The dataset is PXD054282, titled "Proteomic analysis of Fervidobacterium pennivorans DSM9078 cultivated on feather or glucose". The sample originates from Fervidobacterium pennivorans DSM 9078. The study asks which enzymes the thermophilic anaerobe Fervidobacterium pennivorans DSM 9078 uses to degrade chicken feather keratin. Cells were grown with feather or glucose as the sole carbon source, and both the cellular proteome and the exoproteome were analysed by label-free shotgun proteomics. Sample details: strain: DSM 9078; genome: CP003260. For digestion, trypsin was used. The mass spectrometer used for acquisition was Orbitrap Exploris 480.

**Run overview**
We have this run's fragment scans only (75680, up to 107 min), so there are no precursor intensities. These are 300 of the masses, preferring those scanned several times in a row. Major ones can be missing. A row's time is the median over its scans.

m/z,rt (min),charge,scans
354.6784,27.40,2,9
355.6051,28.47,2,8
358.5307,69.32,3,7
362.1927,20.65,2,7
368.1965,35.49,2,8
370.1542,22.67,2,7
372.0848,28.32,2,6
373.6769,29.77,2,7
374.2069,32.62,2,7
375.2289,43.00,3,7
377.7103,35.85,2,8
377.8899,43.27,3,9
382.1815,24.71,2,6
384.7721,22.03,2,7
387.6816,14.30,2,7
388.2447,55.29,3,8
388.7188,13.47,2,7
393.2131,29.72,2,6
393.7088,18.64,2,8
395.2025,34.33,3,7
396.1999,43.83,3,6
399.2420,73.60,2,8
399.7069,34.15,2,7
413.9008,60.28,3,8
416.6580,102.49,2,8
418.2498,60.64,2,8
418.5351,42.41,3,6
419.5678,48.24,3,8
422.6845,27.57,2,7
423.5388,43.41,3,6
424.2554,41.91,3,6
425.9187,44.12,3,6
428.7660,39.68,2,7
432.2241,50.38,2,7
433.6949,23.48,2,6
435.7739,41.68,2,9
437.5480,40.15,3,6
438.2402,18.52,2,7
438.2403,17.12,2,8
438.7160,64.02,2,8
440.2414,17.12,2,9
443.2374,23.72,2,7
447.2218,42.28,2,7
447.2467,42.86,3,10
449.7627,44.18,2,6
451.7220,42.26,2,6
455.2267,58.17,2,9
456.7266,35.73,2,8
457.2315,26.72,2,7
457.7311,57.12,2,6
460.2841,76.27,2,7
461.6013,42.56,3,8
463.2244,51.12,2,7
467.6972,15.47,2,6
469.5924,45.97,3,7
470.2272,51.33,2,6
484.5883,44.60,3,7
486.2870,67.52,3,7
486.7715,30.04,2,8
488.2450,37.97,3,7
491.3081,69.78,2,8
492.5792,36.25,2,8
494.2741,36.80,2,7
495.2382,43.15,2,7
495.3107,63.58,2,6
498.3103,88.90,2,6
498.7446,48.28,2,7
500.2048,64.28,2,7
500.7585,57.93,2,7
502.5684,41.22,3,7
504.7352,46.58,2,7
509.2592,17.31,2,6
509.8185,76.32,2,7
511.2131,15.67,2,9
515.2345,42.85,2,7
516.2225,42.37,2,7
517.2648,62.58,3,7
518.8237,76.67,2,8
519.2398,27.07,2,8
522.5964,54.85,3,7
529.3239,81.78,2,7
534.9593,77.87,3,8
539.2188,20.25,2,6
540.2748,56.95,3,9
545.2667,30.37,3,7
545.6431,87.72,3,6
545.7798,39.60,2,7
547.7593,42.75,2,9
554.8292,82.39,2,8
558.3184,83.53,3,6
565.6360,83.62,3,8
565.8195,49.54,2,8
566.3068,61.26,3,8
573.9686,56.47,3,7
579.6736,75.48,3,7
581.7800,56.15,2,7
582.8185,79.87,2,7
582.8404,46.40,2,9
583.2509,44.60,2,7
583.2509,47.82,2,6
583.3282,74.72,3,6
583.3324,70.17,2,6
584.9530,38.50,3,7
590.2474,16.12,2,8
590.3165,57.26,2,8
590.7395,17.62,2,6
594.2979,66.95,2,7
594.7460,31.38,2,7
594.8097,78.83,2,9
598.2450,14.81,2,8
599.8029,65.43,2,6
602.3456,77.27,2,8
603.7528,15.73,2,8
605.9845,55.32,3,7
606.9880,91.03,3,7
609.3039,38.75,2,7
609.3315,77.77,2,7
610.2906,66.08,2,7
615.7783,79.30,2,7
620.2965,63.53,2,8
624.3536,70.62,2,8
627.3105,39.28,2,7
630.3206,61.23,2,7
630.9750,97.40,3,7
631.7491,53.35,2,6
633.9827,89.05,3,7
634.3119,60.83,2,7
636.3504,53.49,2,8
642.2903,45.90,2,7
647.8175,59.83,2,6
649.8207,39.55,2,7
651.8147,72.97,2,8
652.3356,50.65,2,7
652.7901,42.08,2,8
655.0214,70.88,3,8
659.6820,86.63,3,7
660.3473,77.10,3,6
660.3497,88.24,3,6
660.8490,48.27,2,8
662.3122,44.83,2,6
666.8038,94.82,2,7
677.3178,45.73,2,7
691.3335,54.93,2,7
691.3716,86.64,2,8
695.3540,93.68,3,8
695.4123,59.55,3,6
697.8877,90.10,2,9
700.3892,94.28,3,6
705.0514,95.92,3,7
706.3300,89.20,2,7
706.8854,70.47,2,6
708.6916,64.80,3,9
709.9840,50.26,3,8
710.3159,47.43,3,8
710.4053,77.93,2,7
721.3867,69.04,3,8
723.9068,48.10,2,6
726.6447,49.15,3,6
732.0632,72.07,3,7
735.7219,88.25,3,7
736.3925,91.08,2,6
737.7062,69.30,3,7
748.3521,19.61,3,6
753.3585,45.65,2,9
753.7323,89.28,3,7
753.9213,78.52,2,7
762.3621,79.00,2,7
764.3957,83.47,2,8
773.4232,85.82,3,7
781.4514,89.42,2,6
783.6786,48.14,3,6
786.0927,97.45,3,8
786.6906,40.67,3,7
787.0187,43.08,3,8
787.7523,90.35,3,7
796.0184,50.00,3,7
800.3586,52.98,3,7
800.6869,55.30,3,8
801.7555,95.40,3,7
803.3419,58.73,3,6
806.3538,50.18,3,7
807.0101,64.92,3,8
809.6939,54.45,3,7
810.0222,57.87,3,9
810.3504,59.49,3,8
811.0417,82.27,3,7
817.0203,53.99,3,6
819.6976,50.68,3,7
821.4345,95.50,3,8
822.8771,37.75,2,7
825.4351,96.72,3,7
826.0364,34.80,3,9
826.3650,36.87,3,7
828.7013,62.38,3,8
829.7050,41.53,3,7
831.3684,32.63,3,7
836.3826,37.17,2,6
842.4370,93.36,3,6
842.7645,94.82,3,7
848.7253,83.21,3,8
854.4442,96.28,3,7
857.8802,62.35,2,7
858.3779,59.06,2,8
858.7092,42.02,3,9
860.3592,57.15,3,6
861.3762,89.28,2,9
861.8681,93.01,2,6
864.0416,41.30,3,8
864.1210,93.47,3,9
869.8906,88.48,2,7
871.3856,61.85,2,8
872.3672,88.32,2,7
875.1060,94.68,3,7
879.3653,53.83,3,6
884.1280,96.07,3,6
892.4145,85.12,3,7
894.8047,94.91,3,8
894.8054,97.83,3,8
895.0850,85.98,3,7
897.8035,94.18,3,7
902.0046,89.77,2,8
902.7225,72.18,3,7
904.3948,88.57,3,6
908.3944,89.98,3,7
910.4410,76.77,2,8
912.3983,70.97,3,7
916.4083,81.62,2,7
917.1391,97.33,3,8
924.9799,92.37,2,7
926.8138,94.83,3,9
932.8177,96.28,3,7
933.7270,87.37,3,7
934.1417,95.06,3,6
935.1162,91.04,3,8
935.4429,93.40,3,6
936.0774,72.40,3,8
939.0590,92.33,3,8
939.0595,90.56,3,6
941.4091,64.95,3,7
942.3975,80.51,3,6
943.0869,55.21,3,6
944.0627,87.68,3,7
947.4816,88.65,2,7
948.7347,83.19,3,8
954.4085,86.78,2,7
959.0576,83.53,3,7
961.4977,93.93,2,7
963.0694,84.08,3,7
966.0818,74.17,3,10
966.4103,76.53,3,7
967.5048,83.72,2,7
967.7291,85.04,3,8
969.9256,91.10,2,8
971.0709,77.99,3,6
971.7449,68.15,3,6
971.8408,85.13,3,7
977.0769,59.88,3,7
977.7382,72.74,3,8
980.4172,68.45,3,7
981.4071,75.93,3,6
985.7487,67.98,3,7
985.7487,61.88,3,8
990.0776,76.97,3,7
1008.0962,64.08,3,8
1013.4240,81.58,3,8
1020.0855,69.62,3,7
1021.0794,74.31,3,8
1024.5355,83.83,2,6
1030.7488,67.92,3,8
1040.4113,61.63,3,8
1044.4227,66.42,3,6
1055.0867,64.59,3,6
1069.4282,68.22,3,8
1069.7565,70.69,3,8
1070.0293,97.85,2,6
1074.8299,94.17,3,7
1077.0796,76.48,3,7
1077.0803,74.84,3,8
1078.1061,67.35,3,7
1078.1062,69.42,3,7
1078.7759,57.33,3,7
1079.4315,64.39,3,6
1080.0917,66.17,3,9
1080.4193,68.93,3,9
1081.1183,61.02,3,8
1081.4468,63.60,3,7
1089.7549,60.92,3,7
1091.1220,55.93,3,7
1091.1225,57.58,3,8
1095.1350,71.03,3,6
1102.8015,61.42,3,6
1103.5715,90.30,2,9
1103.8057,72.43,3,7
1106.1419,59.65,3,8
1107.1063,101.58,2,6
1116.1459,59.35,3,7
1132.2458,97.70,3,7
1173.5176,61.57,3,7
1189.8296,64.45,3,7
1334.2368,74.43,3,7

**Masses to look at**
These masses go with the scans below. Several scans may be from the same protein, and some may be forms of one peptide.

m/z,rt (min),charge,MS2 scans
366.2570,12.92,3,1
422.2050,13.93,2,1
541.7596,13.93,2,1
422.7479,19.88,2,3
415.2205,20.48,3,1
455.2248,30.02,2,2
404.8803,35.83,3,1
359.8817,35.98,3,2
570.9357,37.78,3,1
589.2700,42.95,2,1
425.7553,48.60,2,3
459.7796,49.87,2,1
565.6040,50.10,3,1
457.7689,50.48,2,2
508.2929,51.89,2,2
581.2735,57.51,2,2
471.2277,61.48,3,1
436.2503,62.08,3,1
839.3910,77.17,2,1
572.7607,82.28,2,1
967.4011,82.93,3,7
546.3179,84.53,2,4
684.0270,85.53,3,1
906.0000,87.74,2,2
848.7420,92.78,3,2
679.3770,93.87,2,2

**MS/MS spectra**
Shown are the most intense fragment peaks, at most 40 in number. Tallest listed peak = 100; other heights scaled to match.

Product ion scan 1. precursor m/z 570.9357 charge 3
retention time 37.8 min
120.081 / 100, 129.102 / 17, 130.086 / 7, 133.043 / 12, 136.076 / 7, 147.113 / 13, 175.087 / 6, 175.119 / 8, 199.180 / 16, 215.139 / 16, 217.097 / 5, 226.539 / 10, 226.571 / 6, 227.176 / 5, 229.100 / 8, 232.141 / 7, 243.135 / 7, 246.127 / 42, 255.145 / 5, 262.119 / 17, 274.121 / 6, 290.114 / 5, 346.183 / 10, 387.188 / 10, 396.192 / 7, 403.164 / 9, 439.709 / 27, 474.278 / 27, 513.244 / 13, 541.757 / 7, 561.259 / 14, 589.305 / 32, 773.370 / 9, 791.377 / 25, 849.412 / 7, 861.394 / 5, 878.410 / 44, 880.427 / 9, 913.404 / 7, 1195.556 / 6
Best hit: C[Carbamidomethyl]LEIADEEDM[Oxidation]KTIK (90%)
Protein: HD superfamily phosphohydrolase (Ferpe_1463, H9UDD9)
Peak identities: a2 = 246.127; y1-18 = 129.102; y1 = 147.113; a1 = 133.043; b3 = 403.164; y1-17 = 130.086; b2 = 274.121; y10 = 1195.556

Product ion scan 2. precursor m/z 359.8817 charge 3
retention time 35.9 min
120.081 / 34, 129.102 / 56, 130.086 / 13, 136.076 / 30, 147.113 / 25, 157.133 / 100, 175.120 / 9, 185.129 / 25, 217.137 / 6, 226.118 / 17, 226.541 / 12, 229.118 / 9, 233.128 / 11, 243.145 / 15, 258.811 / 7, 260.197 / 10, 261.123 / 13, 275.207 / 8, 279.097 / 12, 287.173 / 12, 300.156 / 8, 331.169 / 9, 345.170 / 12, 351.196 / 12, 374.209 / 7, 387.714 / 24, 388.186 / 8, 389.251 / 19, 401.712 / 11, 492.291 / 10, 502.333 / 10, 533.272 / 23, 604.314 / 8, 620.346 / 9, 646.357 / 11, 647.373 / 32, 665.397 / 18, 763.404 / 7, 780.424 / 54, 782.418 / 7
Best hit: IAIDYINKK (99%)
Protein: FAD:protein FMN transferase (Ferpe_1092, H9UCF4)
Peak identities: a2 = 157.133; y1-18 = 129.102; y6 = 780.424; immonium Y = 136.076; b2 = 185.129; y1 = 147.113; y3 = 389.251; y5 = 665.397; NK internal = 243.145; y1-17 = 130.086; DY internal = 279.097; y4 = 502.333; ID internal = 229.118; y2 = 275.207; AID internal = 300.156; y6-17 = 763.404

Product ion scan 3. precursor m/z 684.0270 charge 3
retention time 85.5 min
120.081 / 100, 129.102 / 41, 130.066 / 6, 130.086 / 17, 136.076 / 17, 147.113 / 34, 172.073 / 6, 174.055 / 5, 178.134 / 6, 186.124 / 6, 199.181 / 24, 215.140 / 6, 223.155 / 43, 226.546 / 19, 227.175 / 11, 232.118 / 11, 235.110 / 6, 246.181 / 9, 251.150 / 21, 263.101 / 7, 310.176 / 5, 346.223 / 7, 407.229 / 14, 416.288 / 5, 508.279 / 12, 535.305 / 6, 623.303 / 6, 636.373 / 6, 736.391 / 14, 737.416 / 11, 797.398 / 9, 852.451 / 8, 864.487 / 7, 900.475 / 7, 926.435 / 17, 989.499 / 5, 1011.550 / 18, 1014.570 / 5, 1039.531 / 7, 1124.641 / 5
Best hit: HILGNFDEIFKIDTPYK (99%)
Protein: HD superfamily phosphohydrolase (Ferpe_1463, H9UDD9)
Peak identities: immonium F = 120.081; a2 = 223.155; y1-18 = 129.102; y1 = 147.113; IL-28 internal = 199.181; b2 = 251.150; y8 = 1011.550; y1-17 = 130.086; b8 = 926.435; immonium Y = 136.076; y3 = 407.229; y6 = 736.391; y4 = 508.279; IL internal = 227.175; b7 = 797.398; b9 = 1039.531; y7 = 864.487; b3-18 = 346.223; y15(2+) = 900.475; GN internal = 172.073; b5 = 535.305; y5 = 623.303; y2 = 310.176; y9 = 1124.641

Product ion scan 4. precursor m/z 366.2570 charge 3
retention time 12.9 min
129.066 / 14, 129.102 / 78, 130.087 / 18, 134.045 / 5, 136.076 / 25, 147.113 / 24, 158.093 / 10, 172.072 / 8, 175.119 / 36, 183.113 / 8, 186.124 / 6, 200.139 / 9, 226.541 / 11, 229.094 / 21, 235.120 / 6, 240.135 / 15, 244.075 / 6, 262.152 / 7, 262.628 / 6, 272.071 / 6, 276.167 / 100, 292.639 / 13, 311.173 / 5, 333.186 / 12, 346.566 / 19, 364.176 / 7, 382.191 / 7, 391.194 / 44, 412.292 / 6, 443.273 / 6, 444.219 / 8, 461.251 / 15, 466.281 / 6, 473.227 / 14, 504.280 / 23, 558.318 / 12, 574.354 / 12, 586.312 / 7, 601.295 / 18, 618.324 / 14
Best hit: not identified

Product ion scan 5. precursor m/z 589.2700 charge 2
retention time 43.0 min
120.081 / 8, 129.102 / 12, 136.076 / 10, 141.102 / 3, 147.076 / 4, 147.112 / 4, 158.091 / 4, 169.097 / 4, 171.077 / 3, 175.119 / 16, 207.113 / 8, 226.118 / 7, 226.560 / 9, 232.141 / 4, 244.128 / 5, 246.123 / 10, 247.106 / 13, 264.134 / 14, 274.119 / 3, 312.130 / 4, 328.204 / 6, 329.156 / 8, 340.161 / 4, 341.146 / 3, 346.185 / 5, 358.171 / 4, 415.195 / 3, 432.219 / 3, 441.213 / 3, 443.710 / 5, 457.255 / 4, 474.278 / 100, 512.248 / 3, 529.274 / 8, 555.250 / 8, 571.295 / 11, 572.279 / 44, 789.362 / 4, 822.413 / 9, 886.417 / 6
Best hit: QYPAYNFM[Oxidation]K (99%)
Protein: HD superfamily phosphohydrolase (Ferpe_1463, H9UDD9)
Peak identities: a2 = 264.134; y1-18 = 129.102; immonium Y = 136.076; y7-64 = 822.413; y4 = 555.250; immonium F = 120.081; y7 = 886.417; y7(2+) = 443.710; y6 = 789.362; y1 = 147.112; y3 = 441.213; b2-18 = 274.119

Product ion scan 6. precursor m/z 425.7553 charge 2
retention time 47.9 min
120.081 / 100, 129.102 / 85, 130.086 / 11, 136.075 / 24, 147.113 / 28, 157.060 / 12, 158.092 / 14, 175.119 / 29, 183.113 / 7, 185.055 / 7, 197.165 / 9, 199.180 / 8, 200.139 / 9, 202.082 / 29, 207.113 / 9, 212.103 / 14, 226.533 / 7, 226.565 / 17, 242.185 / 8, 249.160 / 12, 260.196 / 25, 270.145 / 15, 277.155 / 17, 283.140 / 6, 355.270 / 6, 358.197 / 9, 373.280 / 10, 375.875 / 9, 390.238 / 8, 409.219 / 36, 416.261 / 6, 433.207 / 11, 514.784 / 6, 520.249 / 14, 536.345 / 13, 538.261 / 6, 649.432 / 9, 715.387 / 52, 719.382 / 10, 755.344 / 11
Best hit: SNIYILK (99%)
Protein: HD superfamily phosphohydrolase (Ferpe_1463, H9UDD9)
Peak identities: y1-18 = 129.102; b2 = 202.082; y1 = 147.113; y2 = 260.196; immonium Y = 136.075; y4 = 536.345; y1-17 = 130.086; y3 = 373.280; y5 = 649.432; IYI internal = 390.238; y2-18 = 242.185; b2-17 = 185.055; y3-18 = 355.270

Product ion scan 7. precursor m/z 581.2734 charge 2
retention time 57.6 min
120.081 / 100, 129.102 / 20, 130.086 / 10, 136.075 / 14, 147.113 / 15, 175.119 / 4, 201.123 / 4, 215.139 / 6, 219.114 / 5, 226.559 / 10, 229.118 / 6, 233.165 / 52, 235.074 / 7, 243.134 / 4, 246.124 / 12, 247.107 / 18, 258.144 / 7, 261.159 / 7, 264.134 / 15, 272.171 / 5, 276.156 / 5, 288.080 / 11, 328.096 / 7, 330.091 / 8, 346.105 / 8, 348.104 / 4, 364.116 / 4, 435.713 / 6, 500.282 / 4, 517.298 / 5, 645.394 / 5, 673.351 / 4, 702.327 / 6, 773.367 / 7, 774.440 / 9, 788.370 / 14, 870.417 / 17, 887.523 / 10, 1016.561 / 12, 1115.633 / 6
Against scan 5, this peptide measures about 15.99 Da lighter. The peaks in common include scan 5's y1. Moved by the same mass, divided by the ion's charge: that scan's y6 to 773.367, y7 to 870.417, y7(2+) to 435.713.
Best hit: QYPAYNFMK (99%)
Protein: HD superfamily phosphohydrolase (Ferpe_1463, H9UDD9)
Peak identities: immonium F = 120.081; y1-18 = 129.102; y7 = 870.417; a2 = 264.134; y1 = 147.113; immonium Y = 136.075; y1-17 = 130.086; y6 = 773.367; y7(2+) = 435.713; y5 = 702.327
Probably co-isolated: FIESM[Oxidation]VEIEKQLEK (3+), giving b2 = 261.159; y2 = 276.156; y4 = 517.298; y5 = 645.394; y6 = 774.440; y7 = 887.523; y8 = 1016.561; y9 = 1115.633

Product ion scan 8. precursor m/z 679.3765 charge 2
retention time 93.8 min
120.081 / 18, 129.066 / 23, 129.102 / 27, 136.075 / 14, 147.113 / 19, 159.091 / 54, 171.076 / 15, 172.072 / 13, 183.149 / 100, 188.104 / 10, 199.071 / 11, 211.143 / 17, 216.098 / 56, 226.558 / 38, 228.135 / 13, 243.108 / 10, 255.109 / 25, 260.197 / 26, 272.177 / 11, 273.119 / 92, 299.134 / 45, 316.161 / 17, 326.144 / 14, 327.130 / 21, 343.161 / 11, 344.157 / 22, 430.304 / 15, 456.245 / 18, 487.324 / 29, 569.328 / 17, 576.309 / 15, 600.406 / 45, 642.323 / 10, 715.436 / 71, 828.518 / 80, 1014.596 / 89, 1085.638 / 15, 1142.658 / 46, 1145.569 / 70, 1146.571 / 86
Best hit: TNGAWIDLGGILK (99%)
Protein: FAD:protein FMN transferase (Ferpe_1092, H9UCF4)
Peak identities: b3 = 273.119; y9 = 1014.596; y8 = 828.518; y7 = 715.436; b2 = 216.098; immonium W = 159.091; y11 = 1142.658; y6 = 600.406; y5 = 487.324; y1-18 = 129.102; y2 = 260.197; b3-18 = 255.109; GA internal = 129.066; b4 = 344.157; b4-17 = 327.130; y1 = 147.113; a4 = 316.161; y10 = 1085.638; y4 = 430.304; b4-18 = 326.144; NG internal = 172.072; LGG internal = 228.135; DLGG internal = 343.161; b2-17 = 199.071; NGA internal = 243.108; a2 = 188.104

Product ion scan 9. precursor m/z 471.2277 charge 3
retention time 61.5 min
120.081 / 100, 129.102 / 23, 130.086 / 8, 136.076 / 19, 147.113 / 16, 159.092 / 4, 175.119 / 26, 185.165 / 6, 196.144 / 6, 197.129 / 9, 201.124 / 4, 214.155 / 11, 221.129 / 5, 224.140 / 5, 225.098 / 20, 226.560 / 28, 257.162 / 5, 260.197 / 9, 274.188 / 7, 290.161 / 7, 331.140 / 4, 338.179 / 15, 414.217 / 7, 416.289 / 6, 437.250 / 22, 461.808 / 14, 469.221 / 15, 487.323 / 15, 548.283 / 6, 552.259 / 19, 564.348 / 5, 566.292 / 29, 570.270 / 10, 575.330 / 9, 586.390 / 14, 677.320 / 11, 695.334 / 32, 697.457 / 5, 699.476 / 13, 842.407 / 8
Best hit: HSLMTFEEYVR (99%)
Protein: HD superfamily phosphohydrolase (Ferpe_1463, H9UDD9)
Peak identities: immonium F = 120.081; y5 = 695.334; y4 = 566.292; y1 = 175.119; y3 = 437.250; b2 = 225.098; immonium Y = 136.076; b5-18 = 552.259; b4 = 469.221; b3 = 338.179; y5-18 = 677.320; b5 = 570.270; y6 = 842.407; y2 = 274.188; y4-18 = 548.283; y2-17 = 257.162; SL internal = 201.124

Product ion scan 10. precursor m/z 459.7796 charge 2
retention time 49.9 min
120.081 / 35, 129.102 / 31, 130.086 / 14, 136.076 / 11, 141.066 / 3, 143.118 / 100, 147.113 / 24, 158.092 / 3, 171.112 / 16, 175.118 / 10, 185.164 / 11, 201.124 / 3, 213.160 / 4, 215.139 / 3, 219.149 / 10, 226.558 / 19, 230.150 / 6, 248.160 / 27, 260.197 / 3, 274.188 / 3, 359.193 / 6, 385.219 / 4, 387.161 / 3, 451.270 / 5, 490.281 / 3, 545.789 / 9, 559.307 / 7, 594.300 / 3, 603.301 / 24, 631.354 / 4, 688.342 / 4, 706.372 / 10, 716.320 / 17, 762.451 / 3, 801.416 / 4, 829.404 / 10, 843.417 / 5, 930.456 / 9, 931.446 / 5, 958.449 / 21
Best hit: RLDFVLR (50%)
Protein: HD superfamily phosphohydrolase (Ferpe_1463, H9UDD9), if the peptide is right
Peak identities: immonium F = 120.081; y1 = 175.118; p-17(2+) = 451.270; b3 = 385.219; b5 = 631.354; y6 = 762.451; y1-17 = 158.092

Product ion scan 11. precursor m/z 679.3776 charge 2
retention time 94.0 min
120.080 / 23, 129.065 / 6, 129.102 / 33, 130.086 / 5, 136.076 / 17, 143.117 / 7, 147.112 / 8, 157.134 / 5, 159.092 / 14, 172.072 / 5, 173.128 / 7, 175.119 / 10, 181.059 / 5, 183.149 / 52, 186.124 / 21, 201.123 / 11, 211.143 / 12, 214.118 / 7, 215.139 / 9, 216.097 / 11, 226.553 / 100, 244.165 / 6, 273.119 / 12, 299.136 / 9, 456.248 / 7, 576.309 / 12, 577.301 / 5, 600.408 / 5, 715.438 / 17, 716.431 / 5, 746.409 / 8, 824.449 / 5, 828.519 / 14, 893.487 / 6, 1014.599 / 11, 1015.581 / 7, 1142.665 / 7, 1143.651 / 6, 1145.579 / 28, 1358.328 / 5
Same precursor as scan 8 and at about the same time. Recurring here: scan 8's b2, b3, y1, y6, y7, y8, y9 and y11.
Best hit: TNGAWIDLGGILK (99%)
Protein: FAD:protein FMN transferase (Ferpe_1092, H9UCF4)
Peak identities: y1-18 = 129.102; y7 = 715.438; immonium W = 159.092; y8 = 828.519; b3 = 273.119; b2 = 216.097; y9 = 1014.599; y1 = 147.112; y11 = 1142.665; y1-17 = 130.086; y6 = 600.408

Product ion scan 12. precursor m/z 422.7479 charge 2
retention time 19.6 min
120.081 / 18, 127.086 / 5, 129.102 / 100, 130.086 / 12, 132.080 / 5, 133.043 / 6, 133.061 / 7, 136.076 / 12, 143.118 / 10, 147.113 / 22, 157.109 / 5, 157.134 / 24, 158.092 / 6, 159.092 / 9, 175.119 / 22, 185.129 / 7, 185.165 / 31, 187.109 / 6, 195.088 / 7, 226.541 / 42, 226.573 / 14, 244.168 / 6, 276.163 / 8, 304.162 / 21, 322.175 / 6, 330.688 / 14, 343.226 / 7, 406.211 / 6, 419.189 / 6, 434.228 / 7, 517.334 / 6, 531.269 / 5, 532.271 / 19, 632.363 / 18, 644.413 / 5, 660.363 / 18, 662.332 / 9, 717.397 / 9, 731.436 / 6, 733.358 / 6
Best hit: ALKLDER (95%)
Protein: HD superfamily phosphohydrolase (Ferpe_1463, H9UDD9)
Peak identities: a2 = 157.134; y1 = 175.119; y2 = 304.162; y4 = 532.271; y5 = 660.363; y5(2+) = 330.688; b2 = 185.129; y3 = 419.189; y1-17 = 158.092; y5-17(2+) = 322.175; y1-18 = 157.109

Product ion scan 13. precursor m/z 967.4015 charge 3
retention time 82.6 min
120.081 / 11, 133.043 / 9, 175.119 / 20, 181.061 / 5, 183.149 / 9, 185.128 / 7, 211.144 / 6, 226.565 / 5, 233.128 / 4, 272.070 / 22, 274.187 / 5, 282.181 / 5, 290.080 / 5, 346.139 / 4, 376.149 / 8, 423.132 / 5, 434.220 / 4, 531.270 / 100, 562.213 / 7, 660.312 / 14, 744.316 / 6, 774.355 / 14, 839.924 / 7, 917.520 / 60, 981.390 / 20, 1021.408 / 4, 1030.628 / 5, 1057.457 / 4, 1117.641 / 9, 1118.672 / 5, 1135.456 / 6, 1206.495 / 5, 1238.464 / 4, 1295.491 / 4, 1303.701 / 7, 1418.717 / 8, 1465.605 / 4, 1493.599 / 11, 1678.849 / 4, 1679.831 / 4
Best hit: unassigned

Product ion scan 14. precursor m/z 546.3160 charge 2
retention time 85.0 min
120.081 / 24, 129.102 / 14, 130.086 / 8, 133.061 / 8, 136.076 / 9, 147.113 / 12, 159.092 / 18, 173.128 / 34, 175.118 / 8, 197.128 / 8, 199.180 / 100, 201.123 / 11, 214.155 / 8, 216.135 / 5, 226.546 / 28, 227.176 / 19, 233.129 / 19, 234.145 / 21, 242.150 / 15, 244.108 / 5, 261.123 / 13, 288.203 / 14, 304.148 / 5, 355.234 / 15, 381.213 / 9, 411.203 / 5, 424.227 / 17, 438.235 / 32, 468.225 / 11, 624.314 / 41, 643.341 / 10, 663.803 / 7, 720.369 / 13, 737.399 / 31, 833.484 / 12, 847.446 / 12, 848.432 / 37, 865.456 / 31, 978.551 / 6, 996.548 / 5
Best hit: LIQLWGFSK (99%)
Protein: FAD:protein FMN transferase (Ferpe_1092, H9UCF4)
Peak identities: a2 = 199.180; y5 = 624.314; y7-17 = 848.432; y4 = 438.235; y7 = 865.456; y6 = 737.399; immonium F = 120.081; y2 = 234.145; b2 = 227.176; immonium W = 159.092; y7-18(2+) = 424.227; IQ internal = 242.150; b3 = 355.234; y1-18 = 129.102; y6-17 = 720.369; y1 = 147.113; y7-18 = 847.446; y3 = 381.213; IQ-28 internal = 214.155; y1-17 = 130.086; y5-17(2+) = 304.148; WG internal = 244.108; y2-18 = 216.135

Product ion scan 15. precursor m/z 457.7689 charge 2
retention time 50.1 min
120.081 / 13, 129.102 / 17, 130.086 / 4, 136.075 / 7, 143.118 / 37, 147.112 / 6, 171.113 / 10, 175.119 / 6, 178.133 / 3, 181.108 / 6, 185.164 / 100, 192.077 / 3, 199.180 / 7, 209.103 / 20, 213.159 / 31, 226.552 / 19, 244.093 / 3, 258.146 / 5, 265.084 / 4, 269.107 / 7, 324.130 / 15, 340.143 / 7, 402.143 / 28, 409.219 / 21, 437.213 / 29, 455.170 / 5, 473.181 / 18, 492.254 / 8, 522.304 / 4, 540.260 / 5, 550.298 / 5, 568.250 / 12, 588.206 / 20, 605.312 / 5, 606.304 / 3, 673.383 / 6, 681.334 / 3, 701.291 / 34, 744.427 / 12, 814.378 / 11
Best hit: GIAGDLLQK (70%)
Protein: HD superfamily phosphohydrolase (Ferpe_1463, H9UDD9), if the peptide is right
Peak identities: a2 = 143.118; y1-18 = 129.102; y7 = 744.427; b2 = 171.113; y1 = 147.112; y6 = 673.383; y2-17 = 258.146; y1-17 = 130.086

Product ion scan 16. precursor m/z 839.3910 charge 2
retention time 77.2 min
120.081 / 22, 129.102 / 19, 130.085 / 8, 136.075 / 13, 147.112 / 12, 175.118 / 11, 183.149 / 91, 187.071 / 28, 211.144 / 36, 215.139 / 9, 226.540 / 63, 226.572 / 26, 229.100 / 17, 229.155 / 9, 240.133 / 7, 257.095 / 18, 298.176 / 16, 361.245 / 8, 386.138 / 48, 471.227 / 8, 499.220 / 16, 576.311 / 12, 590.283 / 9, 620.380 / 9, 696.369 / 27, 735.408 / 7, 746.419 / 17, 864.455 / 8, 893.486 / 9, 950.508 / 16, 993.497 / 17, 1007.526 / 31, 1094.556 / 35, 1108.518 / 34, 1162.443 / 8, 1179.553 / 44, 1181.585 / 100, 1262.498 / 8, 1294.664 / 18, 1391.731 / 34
Best hit: C[Pyro-carbamidomethyl]LEIADEEDMKTIK (75%)
Protein: HD superfamily phosphohydrolase (Ferpe_1463, H9UDD9), if the peptide is right
Peak identities: b3 = 386.138; y10 = 1179.553; y9 = 1108.518; y1-18 = 129.102; b2 = 257.095; y8 = 993.497; a2 = 229.100; b4 = 499.220; y1 = 147.112; y5 = 620.380; y10(2+) = 590.283; y3 = 361.245; y7 = 864.455; y1-17 = 130.085; a4 = 471.227; y6 = 735.408

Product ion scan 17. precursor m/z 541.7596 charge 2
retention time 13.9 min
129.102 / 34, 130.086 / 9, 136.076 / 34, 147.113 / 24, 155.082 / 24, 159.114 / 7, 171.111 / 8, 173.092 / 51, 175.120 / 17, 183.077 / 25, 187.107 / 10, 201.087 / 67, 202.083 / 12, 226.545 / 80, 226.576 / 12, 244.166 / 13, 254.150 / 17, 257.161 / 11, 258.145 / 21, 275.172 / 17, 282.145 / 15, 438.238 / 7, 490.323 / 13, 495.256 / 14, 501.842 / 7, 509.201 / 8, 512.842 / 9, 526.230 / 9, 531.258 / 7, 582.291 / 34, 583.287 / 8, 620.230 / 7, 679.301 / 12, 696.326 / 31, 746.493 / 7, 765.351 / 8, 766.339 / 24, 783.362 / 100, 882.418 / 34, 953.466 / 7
Best hit: EAVSNSGYQK (99%)
Protein: FAD:protein FMN transferase (Ferpe_1092, H9UCF4)
Peak identities: y7 = 783.362; b2 = 201.087; a2 = 173.092; y8 = 882.418; y1-18 = 129.102; y5 = 582.291; immonium Y = 136.076; y6 = 696.326; b2-18 = 183.077; y1 = 147.113; y7-17 = 766.339; y2-17 = 258.145; y2 = 275.172; b3-18 = 282.145; y4 = 495.256; SN internal = 202.083; y6-17 = 679.301; y2-18 = 257.161; VS internal = 187.107; y1-17 = 130.086; y7-18 = 765.351; AV internal = 171.111; y9 = 953.466; y3 = 438.238; VS-28 internal = 159.114

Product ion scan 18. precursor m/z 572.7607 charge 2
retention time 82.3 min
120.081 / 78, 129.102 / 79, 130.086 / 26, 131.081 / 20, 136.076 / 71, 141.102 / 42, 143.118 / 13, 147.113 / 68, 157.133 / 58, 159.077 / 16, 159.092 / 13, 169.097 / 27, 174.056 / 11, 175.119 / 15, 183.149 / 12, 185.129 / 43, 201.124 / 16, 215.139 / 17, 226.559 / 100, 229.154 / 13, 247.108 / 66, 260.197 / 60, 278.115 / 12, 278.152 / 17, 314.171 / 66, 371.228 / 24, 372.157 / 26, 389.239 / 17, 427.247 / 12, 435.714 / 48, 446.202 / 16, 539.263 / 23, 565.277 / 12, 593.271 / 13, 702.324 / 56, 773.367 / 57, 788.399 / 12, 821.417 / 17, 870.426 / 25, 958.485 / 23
Relative to scan 7, this peptide measures about 17.03 Da lighter. Shared peaks include that scan's y1, y5, y6, y7 and y7(2+).
Best hit: [Gln->pyro-Glu]-QYPAYNFMK (99%)
Protein: HD superfamily phosphohydrolase (Ferpe_1463, H9UDD9)
Peak identities: y1-18 = 129.102; immonium F = 120.081; immonium Y = 136.076; y1 = 147.113; a2 = 247.108; y6 = 773.367; y5 = 702.324; y7(2+) = 435.714; PA-28 internal = 141.102; PA internal = 169.097; y1-17 = 130.086; b3 = 372.157; y7 = 870.426; y4 = 539.263; y2 = 278.152; PAYN internal = 446.202; PAYNF internal = 593.271; YN internal = 278.115

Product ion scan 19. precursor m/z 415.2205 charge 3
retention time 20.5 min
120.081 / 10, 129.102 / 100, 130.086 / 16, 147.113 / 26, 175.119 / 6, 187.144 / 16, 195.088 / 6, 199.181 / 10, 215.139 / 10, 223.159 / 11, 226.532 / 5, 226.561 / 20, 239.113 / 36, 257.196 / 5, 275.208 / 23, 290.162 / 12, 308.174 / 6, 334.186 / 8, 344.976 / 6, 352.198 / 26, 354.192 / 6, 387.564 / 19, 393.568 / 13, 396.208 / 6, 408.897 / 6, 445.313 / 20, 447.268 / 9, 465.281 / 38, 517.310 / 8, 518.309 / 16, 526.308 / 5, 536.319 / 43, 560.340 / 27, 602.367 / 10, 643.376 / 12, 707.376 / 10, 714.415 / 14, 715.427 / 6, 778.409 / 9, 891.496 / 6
Best hit: HLYDTPDKVR (30%)
Protein: HD superfamily phosphohydrolase (Ferpe_1463, H9UDD9), if the peptide is right
Peak identities: a2 = 223.159; y4 = 517.310; y1 = 175.119; b3-18 = 396.208

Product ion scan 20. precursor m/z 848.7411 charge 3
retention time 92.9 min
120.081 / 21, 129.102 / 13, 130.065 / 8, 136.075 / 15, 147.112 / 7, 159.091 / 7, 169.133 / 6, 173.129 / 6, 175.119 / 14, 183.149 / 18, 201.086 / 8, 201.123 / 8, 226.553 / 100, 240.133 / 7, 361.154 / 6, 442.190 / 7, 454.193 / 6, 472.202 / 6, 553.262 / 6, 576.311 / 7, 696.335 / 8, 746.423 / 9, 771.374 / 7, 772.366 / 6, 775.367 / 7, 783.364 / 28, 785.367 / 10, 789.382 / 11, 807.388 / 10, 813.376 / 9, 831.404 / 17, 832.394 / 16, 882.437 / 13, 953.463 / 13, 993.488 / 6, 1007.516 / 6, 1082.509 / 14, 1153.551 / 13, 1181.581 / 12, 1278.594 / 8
Relative to scan 17, this peptide measures about 1461.70 Da heavier. Recurring here: scan 17's b2, y1, y6, y7, y8 and y9.
Best hit: EATGTFTVPSASEIAEAVSNSGYQK (90%)
Protein: FAD:protein FMN transferase (Ferpe_1092, H9UCF4)
Peak identities: y7 = 783.364; immonium F = 120.081; immonium Y = 136.075; y10 = 1082.509; y8 = 882.437; y9 = 953.463; y1-18 = 129.102; y11 = 1153.551; b8-18 = 789.382; b8 = 807.388; b13 = 1278.594; b2 = 201.086; y6 = 696.335; y1 = 147.112; b5-18 = 442.190; PSASE internal = 472.202

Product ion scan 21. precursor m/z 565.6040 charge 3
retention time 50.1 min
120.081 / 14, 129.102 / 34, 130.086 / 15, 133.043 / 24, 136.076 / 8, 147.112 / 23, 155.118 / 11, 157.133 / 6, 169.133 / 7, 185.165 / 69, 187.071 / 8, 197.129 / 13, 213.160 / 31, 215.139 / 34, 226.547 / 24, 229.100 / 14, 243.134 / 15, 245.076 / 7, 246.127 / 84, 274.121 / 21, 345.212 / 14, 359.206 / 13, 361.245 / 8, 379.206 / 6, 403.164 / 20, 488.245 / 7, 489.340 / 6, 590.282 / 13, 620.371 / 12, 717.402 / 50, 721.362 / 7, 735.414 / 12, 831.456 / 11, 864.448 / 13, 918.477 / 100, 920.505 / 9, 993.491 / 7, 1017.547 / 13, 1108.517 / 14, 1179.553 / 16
Relative to scan 1, the neutral mass is about 16.00 Da lighter. Shared peaks include scan 1's b2, b3 and y1. Shifted by that mass: scan 1's y10 to 1179.553.
Best hit: C[Carbamidomethyl]LEIADEEDMKTIK (99%)
Protein: HD superfamily phosphohydrolase (Ferpe_1463, H9UDD9)
Peak identities: a2 = 246.127; y1-18 = 129.102; TI internal = 215.139; a1 = 133.043; y1 = 147.112; b2 = 274.121; b3 = 403.164; y10 = 1179.553; LE internal = 243.134; y1-17 = 130.086; y9 = 1108.517; y7 = 864.448; TI-18 internal = 197.129; y10(2+) = 590.282; AD internal = 187.071; y3 = 361.245; DE internal = 245.076; y8-18(2+) = 488.245; y8 = 993.491; y4 = 489.340
Probably co-isolated: IVSNPQLGFR (2+), giving b2 = 213.160; y3 = 379.206; y6 = 717.402; y8 = 918.477; y9 = 1017.547

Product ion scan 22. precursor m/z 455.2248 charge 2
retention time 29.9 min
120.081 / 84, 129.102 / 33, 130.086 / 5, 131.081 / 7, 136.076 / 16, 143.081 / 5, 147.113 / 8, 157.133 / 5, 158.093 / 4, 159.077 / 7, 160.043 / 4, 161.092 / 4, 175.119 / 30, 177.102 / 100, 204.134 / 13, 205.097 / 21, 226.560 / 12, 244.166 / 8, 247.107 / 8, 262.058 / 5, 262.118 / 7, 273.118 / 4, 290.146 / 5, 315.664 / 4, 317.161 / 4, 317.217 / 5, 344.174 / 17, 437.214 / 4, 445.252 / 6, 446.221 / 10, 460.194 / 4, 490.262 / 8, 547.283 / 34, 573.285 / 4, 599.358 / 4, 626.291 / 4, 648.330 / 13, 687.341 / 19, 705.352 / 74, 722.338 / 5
Best hit: GFGTGSIDR (99%)
Protein: HD superfamily phosphohydrolase (Ferpe_1463, H9UDD9)
Peak identities: a2 = 177.102; immonium F = 120.081; y7 = 705.352; y5 = 547.283; y1 = 175.119; b2 = 205.097; y7-18 = 687.341; y7-18(2+) = 344.174; y6 = 648.330; p-18(2+) = 446.221; y4 = 490.262; GT internal = 159.077; b3 = 262.118; GT-28 internal = 131.081; y2 = 290.146; y6-18(2+) = 315.664; y1-17 = 158.093; y2-17 = 273.118

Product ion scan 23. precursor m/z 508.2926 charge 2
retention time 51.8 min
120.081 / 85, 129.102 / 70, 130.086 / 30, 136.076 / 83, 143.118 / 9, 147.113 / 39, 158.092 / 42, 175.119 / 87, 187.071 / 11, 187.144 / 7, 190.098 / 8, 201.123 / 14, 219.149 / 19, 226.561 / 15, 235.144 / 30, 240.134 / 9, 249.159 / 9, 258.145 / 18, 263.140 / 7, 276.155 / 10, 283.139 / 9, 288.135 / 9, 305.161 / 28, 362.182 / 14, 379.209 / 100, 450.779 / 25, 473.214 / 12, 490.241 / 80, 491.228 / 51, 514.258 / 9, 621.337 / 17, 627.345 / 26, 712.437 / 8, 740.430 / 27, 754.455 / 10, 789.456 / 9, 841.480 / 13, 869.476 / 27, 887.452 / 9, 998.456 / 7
Best hit: DIREILEK (99%)
Protein: HD superfamily phosphohydrolase (Ferpe_1463, H9UDD9)
Peak identities: y1-18 = 129.102; y1 = 147.113; y1-17 = 130.086; b7 = 869.476; b6 = 740.430; b5 = 627.345; y7(2+) = 450.779; y2-18 = 258.145; a2 = 201.123; a7 = 841.480; y2 = 276.155; b4 = 514.258; a6 = 712.437

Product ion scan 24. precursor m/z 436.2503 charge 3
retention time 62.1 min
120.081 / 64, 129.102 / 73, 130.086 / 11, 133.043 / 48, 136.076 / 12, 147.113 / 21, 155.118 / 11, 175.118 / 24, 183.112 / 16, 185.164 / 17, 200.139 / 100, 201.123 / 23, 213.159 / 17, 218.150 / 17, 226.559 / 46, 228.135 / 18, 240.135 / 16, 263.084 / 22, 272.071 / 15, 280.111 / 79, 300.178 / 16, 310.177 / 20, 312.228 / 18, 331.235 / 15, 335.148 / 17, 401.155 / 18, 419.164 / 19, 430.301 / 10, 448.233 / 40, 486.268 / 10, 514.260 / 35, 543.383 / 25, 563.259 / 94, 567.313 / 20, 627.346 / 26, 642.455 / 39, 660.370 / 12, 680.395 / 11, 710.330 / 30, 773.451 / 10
Compared with scan 23, the neutral mass is about 291.16 Da heavier. Shared peaks include scan 23's b4, b5 and y1. Shifted by that mass: that scan's y2 to 567.313 (y4 here).
Best hit: DIREILEKYK (99%)
Protein: HD superfamily phosphohydrolase (Ferpe_1463, H9UDD9)
Peak identities: y1-18 = 129.102; b4 = 514.260; b5 = 627.346; a2 = 201.123; y1 = 147.113; y2 = 310.177; y4 = 567.313; immonium Y = 136.076; y1-17 = 130.086; y5 = 680.395; a4 = 486.268

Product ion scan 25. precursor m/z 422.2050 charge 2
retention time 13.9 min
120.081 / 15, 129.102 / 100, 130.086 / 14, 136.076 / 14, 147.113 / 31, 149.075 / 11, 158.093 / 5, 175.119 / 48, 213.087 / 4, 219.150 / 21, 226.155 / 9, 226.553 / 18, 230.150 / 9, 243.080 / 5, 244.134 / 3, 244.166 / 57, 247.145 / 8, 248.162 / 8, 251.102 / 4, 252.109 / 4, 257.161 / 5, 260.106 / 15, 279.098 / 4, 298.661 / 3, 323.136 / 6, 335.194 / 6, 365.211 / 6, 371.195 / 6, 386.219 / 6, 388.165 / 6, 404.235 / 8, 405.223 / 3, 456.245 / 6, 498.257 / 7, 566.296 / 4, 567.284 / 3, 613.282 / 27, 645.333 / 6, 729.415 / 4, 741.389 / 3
Best hit: MQQPDPK (98%)
Protein: FAD:protein FMN transferase (Ferpe_1092, H9UCF4)
Peak identities: y1-18 = 129.102; y2 = 244.166; y1 = 147.113; b2 = 260.106; y1-17 = 130.086; y2-18 = 226.155; b3 = 388.165; y4 = 456.245; b2-17 = 243.080; y5-18 = 566.296

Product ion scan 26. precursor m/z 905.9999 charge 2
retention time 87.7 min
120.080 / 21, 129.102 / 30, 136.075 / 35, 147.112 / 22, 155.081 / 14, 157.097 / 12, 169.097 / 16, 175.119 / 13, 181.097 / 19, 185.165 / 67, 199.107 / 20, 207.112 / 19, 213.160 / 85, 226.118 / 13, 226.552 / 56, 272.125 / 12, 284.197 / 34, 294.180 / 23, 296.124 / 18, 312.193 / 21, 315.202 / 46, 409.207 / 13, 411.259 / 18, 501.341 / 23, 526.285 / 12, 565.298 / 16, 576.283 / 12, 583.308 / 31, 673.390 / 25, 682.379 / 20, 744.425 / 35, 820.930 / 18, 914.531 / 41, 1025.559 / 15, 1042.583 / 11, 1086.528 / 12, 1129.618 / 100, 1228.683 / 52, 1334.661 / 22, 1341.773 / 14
Best hit: GVDPTLVSQGIAGDLLQK (99%)
Protein: HD superfamily phosphohydrolase (Ferpe_1463, H9UDD9)
Peak identities: y11 = 1129.618; LV internal = 213.160; LV-28 internal = 185.165; y12 = 1228.683; y9 = 914.531; y7 = 744.425; b6 = 583.308; a2 = 129.102; y6 = 673.390; y4 = 501.341; PTL-18 internal = 294.180; y1 = 147.112; PTL internal = 312.193; b7 = 682.379; PT internal = 199.107; PT-18 internal = 181.097; PTLV internal = 411.259; b6-18 = 565.298; y10-17 = 1025.559; y13 = 1341.773; b2 = 157.097; b3 = 272.125; y10 = 1042.583

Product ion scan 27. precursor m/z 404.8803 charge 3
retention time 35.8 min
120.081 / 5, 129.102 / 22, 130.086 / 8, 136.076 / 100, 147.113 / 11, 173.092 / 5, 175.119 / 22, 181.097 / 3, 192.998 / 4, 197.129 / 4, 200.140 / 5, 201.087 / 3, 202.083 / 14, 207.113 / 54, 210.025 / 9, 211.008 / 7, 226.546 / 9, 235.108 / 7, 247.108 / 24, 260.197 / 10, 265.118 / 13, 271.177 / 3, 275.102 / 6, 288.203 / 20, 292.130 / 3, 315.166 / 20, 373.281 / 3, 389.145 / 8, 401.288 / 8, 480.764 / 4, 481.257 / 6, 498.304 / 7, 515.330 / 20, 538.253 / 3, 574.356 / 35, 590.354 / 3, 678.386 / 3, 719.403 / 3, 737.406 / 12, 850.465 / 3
Best hit: AYQIAKEFDK (90%)
Protein: FAD:protein FMN transferase (Ferpe_1092, H9UCF4)
Peak identities: immonium Y = 136.076; a2 = 207.113; y1-18 = 129.102; y1 = 147.113; y1-17 = 130.086; b2 = 235.108; y8-17(2+) = 481.257; immonium F = 120.081; y8-18(2+) = 480.764; y7 = 850.465; y4 = 538.253

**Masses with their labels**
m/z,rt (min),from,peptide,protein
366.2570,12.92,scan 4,not assigned,-
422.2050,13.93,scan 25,MQQPDPK,FAD:protein FMN transferase (H9UCF4)
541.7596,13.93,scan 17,EAVSNSGYQK,FAD:protein FMN transferase (H9UCF4)
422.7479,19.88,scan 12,ALKLDER,HD superfamily phosphohydrolase (H9UDD9)
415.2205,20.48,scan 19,HLYDTPDKVR (only a guess),"HD superfamily phosphohydrolase (H9UDD9), if the peptide is right"
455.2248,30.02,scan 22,GFGTGSIDR,HD superfamily phosphohydrolase (H9UDD9)
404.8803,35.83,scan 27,AYQIAKEFDK,FAD:protein FMN transferase (H9UCF4)
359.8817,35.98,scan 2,IAIDYINKK,FAD:protein FMN transferase (H9UCF4)
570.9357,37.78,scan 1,C[Carbamidomethyl]LEIADEEDM[Oxidation]KTIK,HD superfamily phosphohydrolase (H9UDD9)
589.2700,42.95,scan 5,QYPAYNFM[Oxidation]K,HD superfamily phosphohydrolase (H9UDD9)
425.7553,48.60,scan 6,SNIYILK,HD superfamily phosphohydrolase (H9UDD9)
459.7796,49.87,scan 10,RLDFVLR (uncertain),"HD superfamily phosphohydrolase (H9UDD9), if the peptide is right"
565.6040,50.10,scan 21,C[Carbamidomethyl]LEIADEEDMKTIK,HD superfamily phosphohydrolase (H9UDD9)
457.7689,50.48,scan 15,GIAGDLLQK (uncertain),"HD superfamily phosphohydrolase (H9UDD9), if the peptide is right"
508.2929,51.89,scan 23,DIREILEK,HD superfamily phosphohydrolase (H9UDD9)
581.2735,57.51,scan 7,QYPAYNFMK,HD superfamily phosphohydrolase (H9UDD9)
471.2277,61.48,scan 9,HSLMTFEEYVR,HD superfamily phosphohydrolase (H9UDD9)
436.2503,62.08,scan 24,DIREILEKYK,HD superfamily phosphohydrolase (H9UDD9)
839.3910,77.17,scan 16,C[Pyro-carbamidomethyl]LEIADEEDMKTIK (uncertain),"HD superfamily phosphohydrolase (H9UDD9), if the peptide is right"
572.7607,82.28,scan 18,[Gln->pyro-Glu]-QYPAYNFMK,HD superfamily phosphohydrolase (H9UDD9)
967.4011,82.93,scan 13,not assigned,-
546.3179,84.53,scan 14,LIQLWGFSK,FAD:protein FMN transferase (H9UCF4)
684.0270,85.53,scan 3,HILGNFDEIFKIDTPYK,HD superfamily phosphohydrolase (H9UDD9)
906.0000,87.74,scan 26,GVDPTLVSQGIAGDLLQK,HD superfamily phosphohydrolase (H9UDD9)
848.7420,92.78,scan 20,EATGTFTVPSASEIAEAVSNSGYQK,FAD:protein FMN transferase (H9UCF4)
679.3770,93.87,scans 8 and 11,TNGAWIDLGGILK,FAD:protein FMN transferase (H9UCF4)

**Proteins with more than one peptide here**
- Scans 1, 3, 5, 6, 7, 9, 12, 18, 21, 22, 23, 24 and 26: 10 peptides of HD superfamily phosphohydrolase (Ferpe_1463, H9UDD9). These scans cover residues 209-217, 280-286, 368-385, 393-423, 435-441, 443-462 and 476-485 of its 498 residues. Scans 10, 15, 16 and 19 may belong here too.
- Scans 2, 8, 11, 14, 17, 20, 25 and 27: 7 peptides of FAD:protein FMN transferase (Ferpe_1092, H9UCF4). These scans cover residues 1-7, 132-140, 145-178, 181-193 and 200-209 of its 355 residues.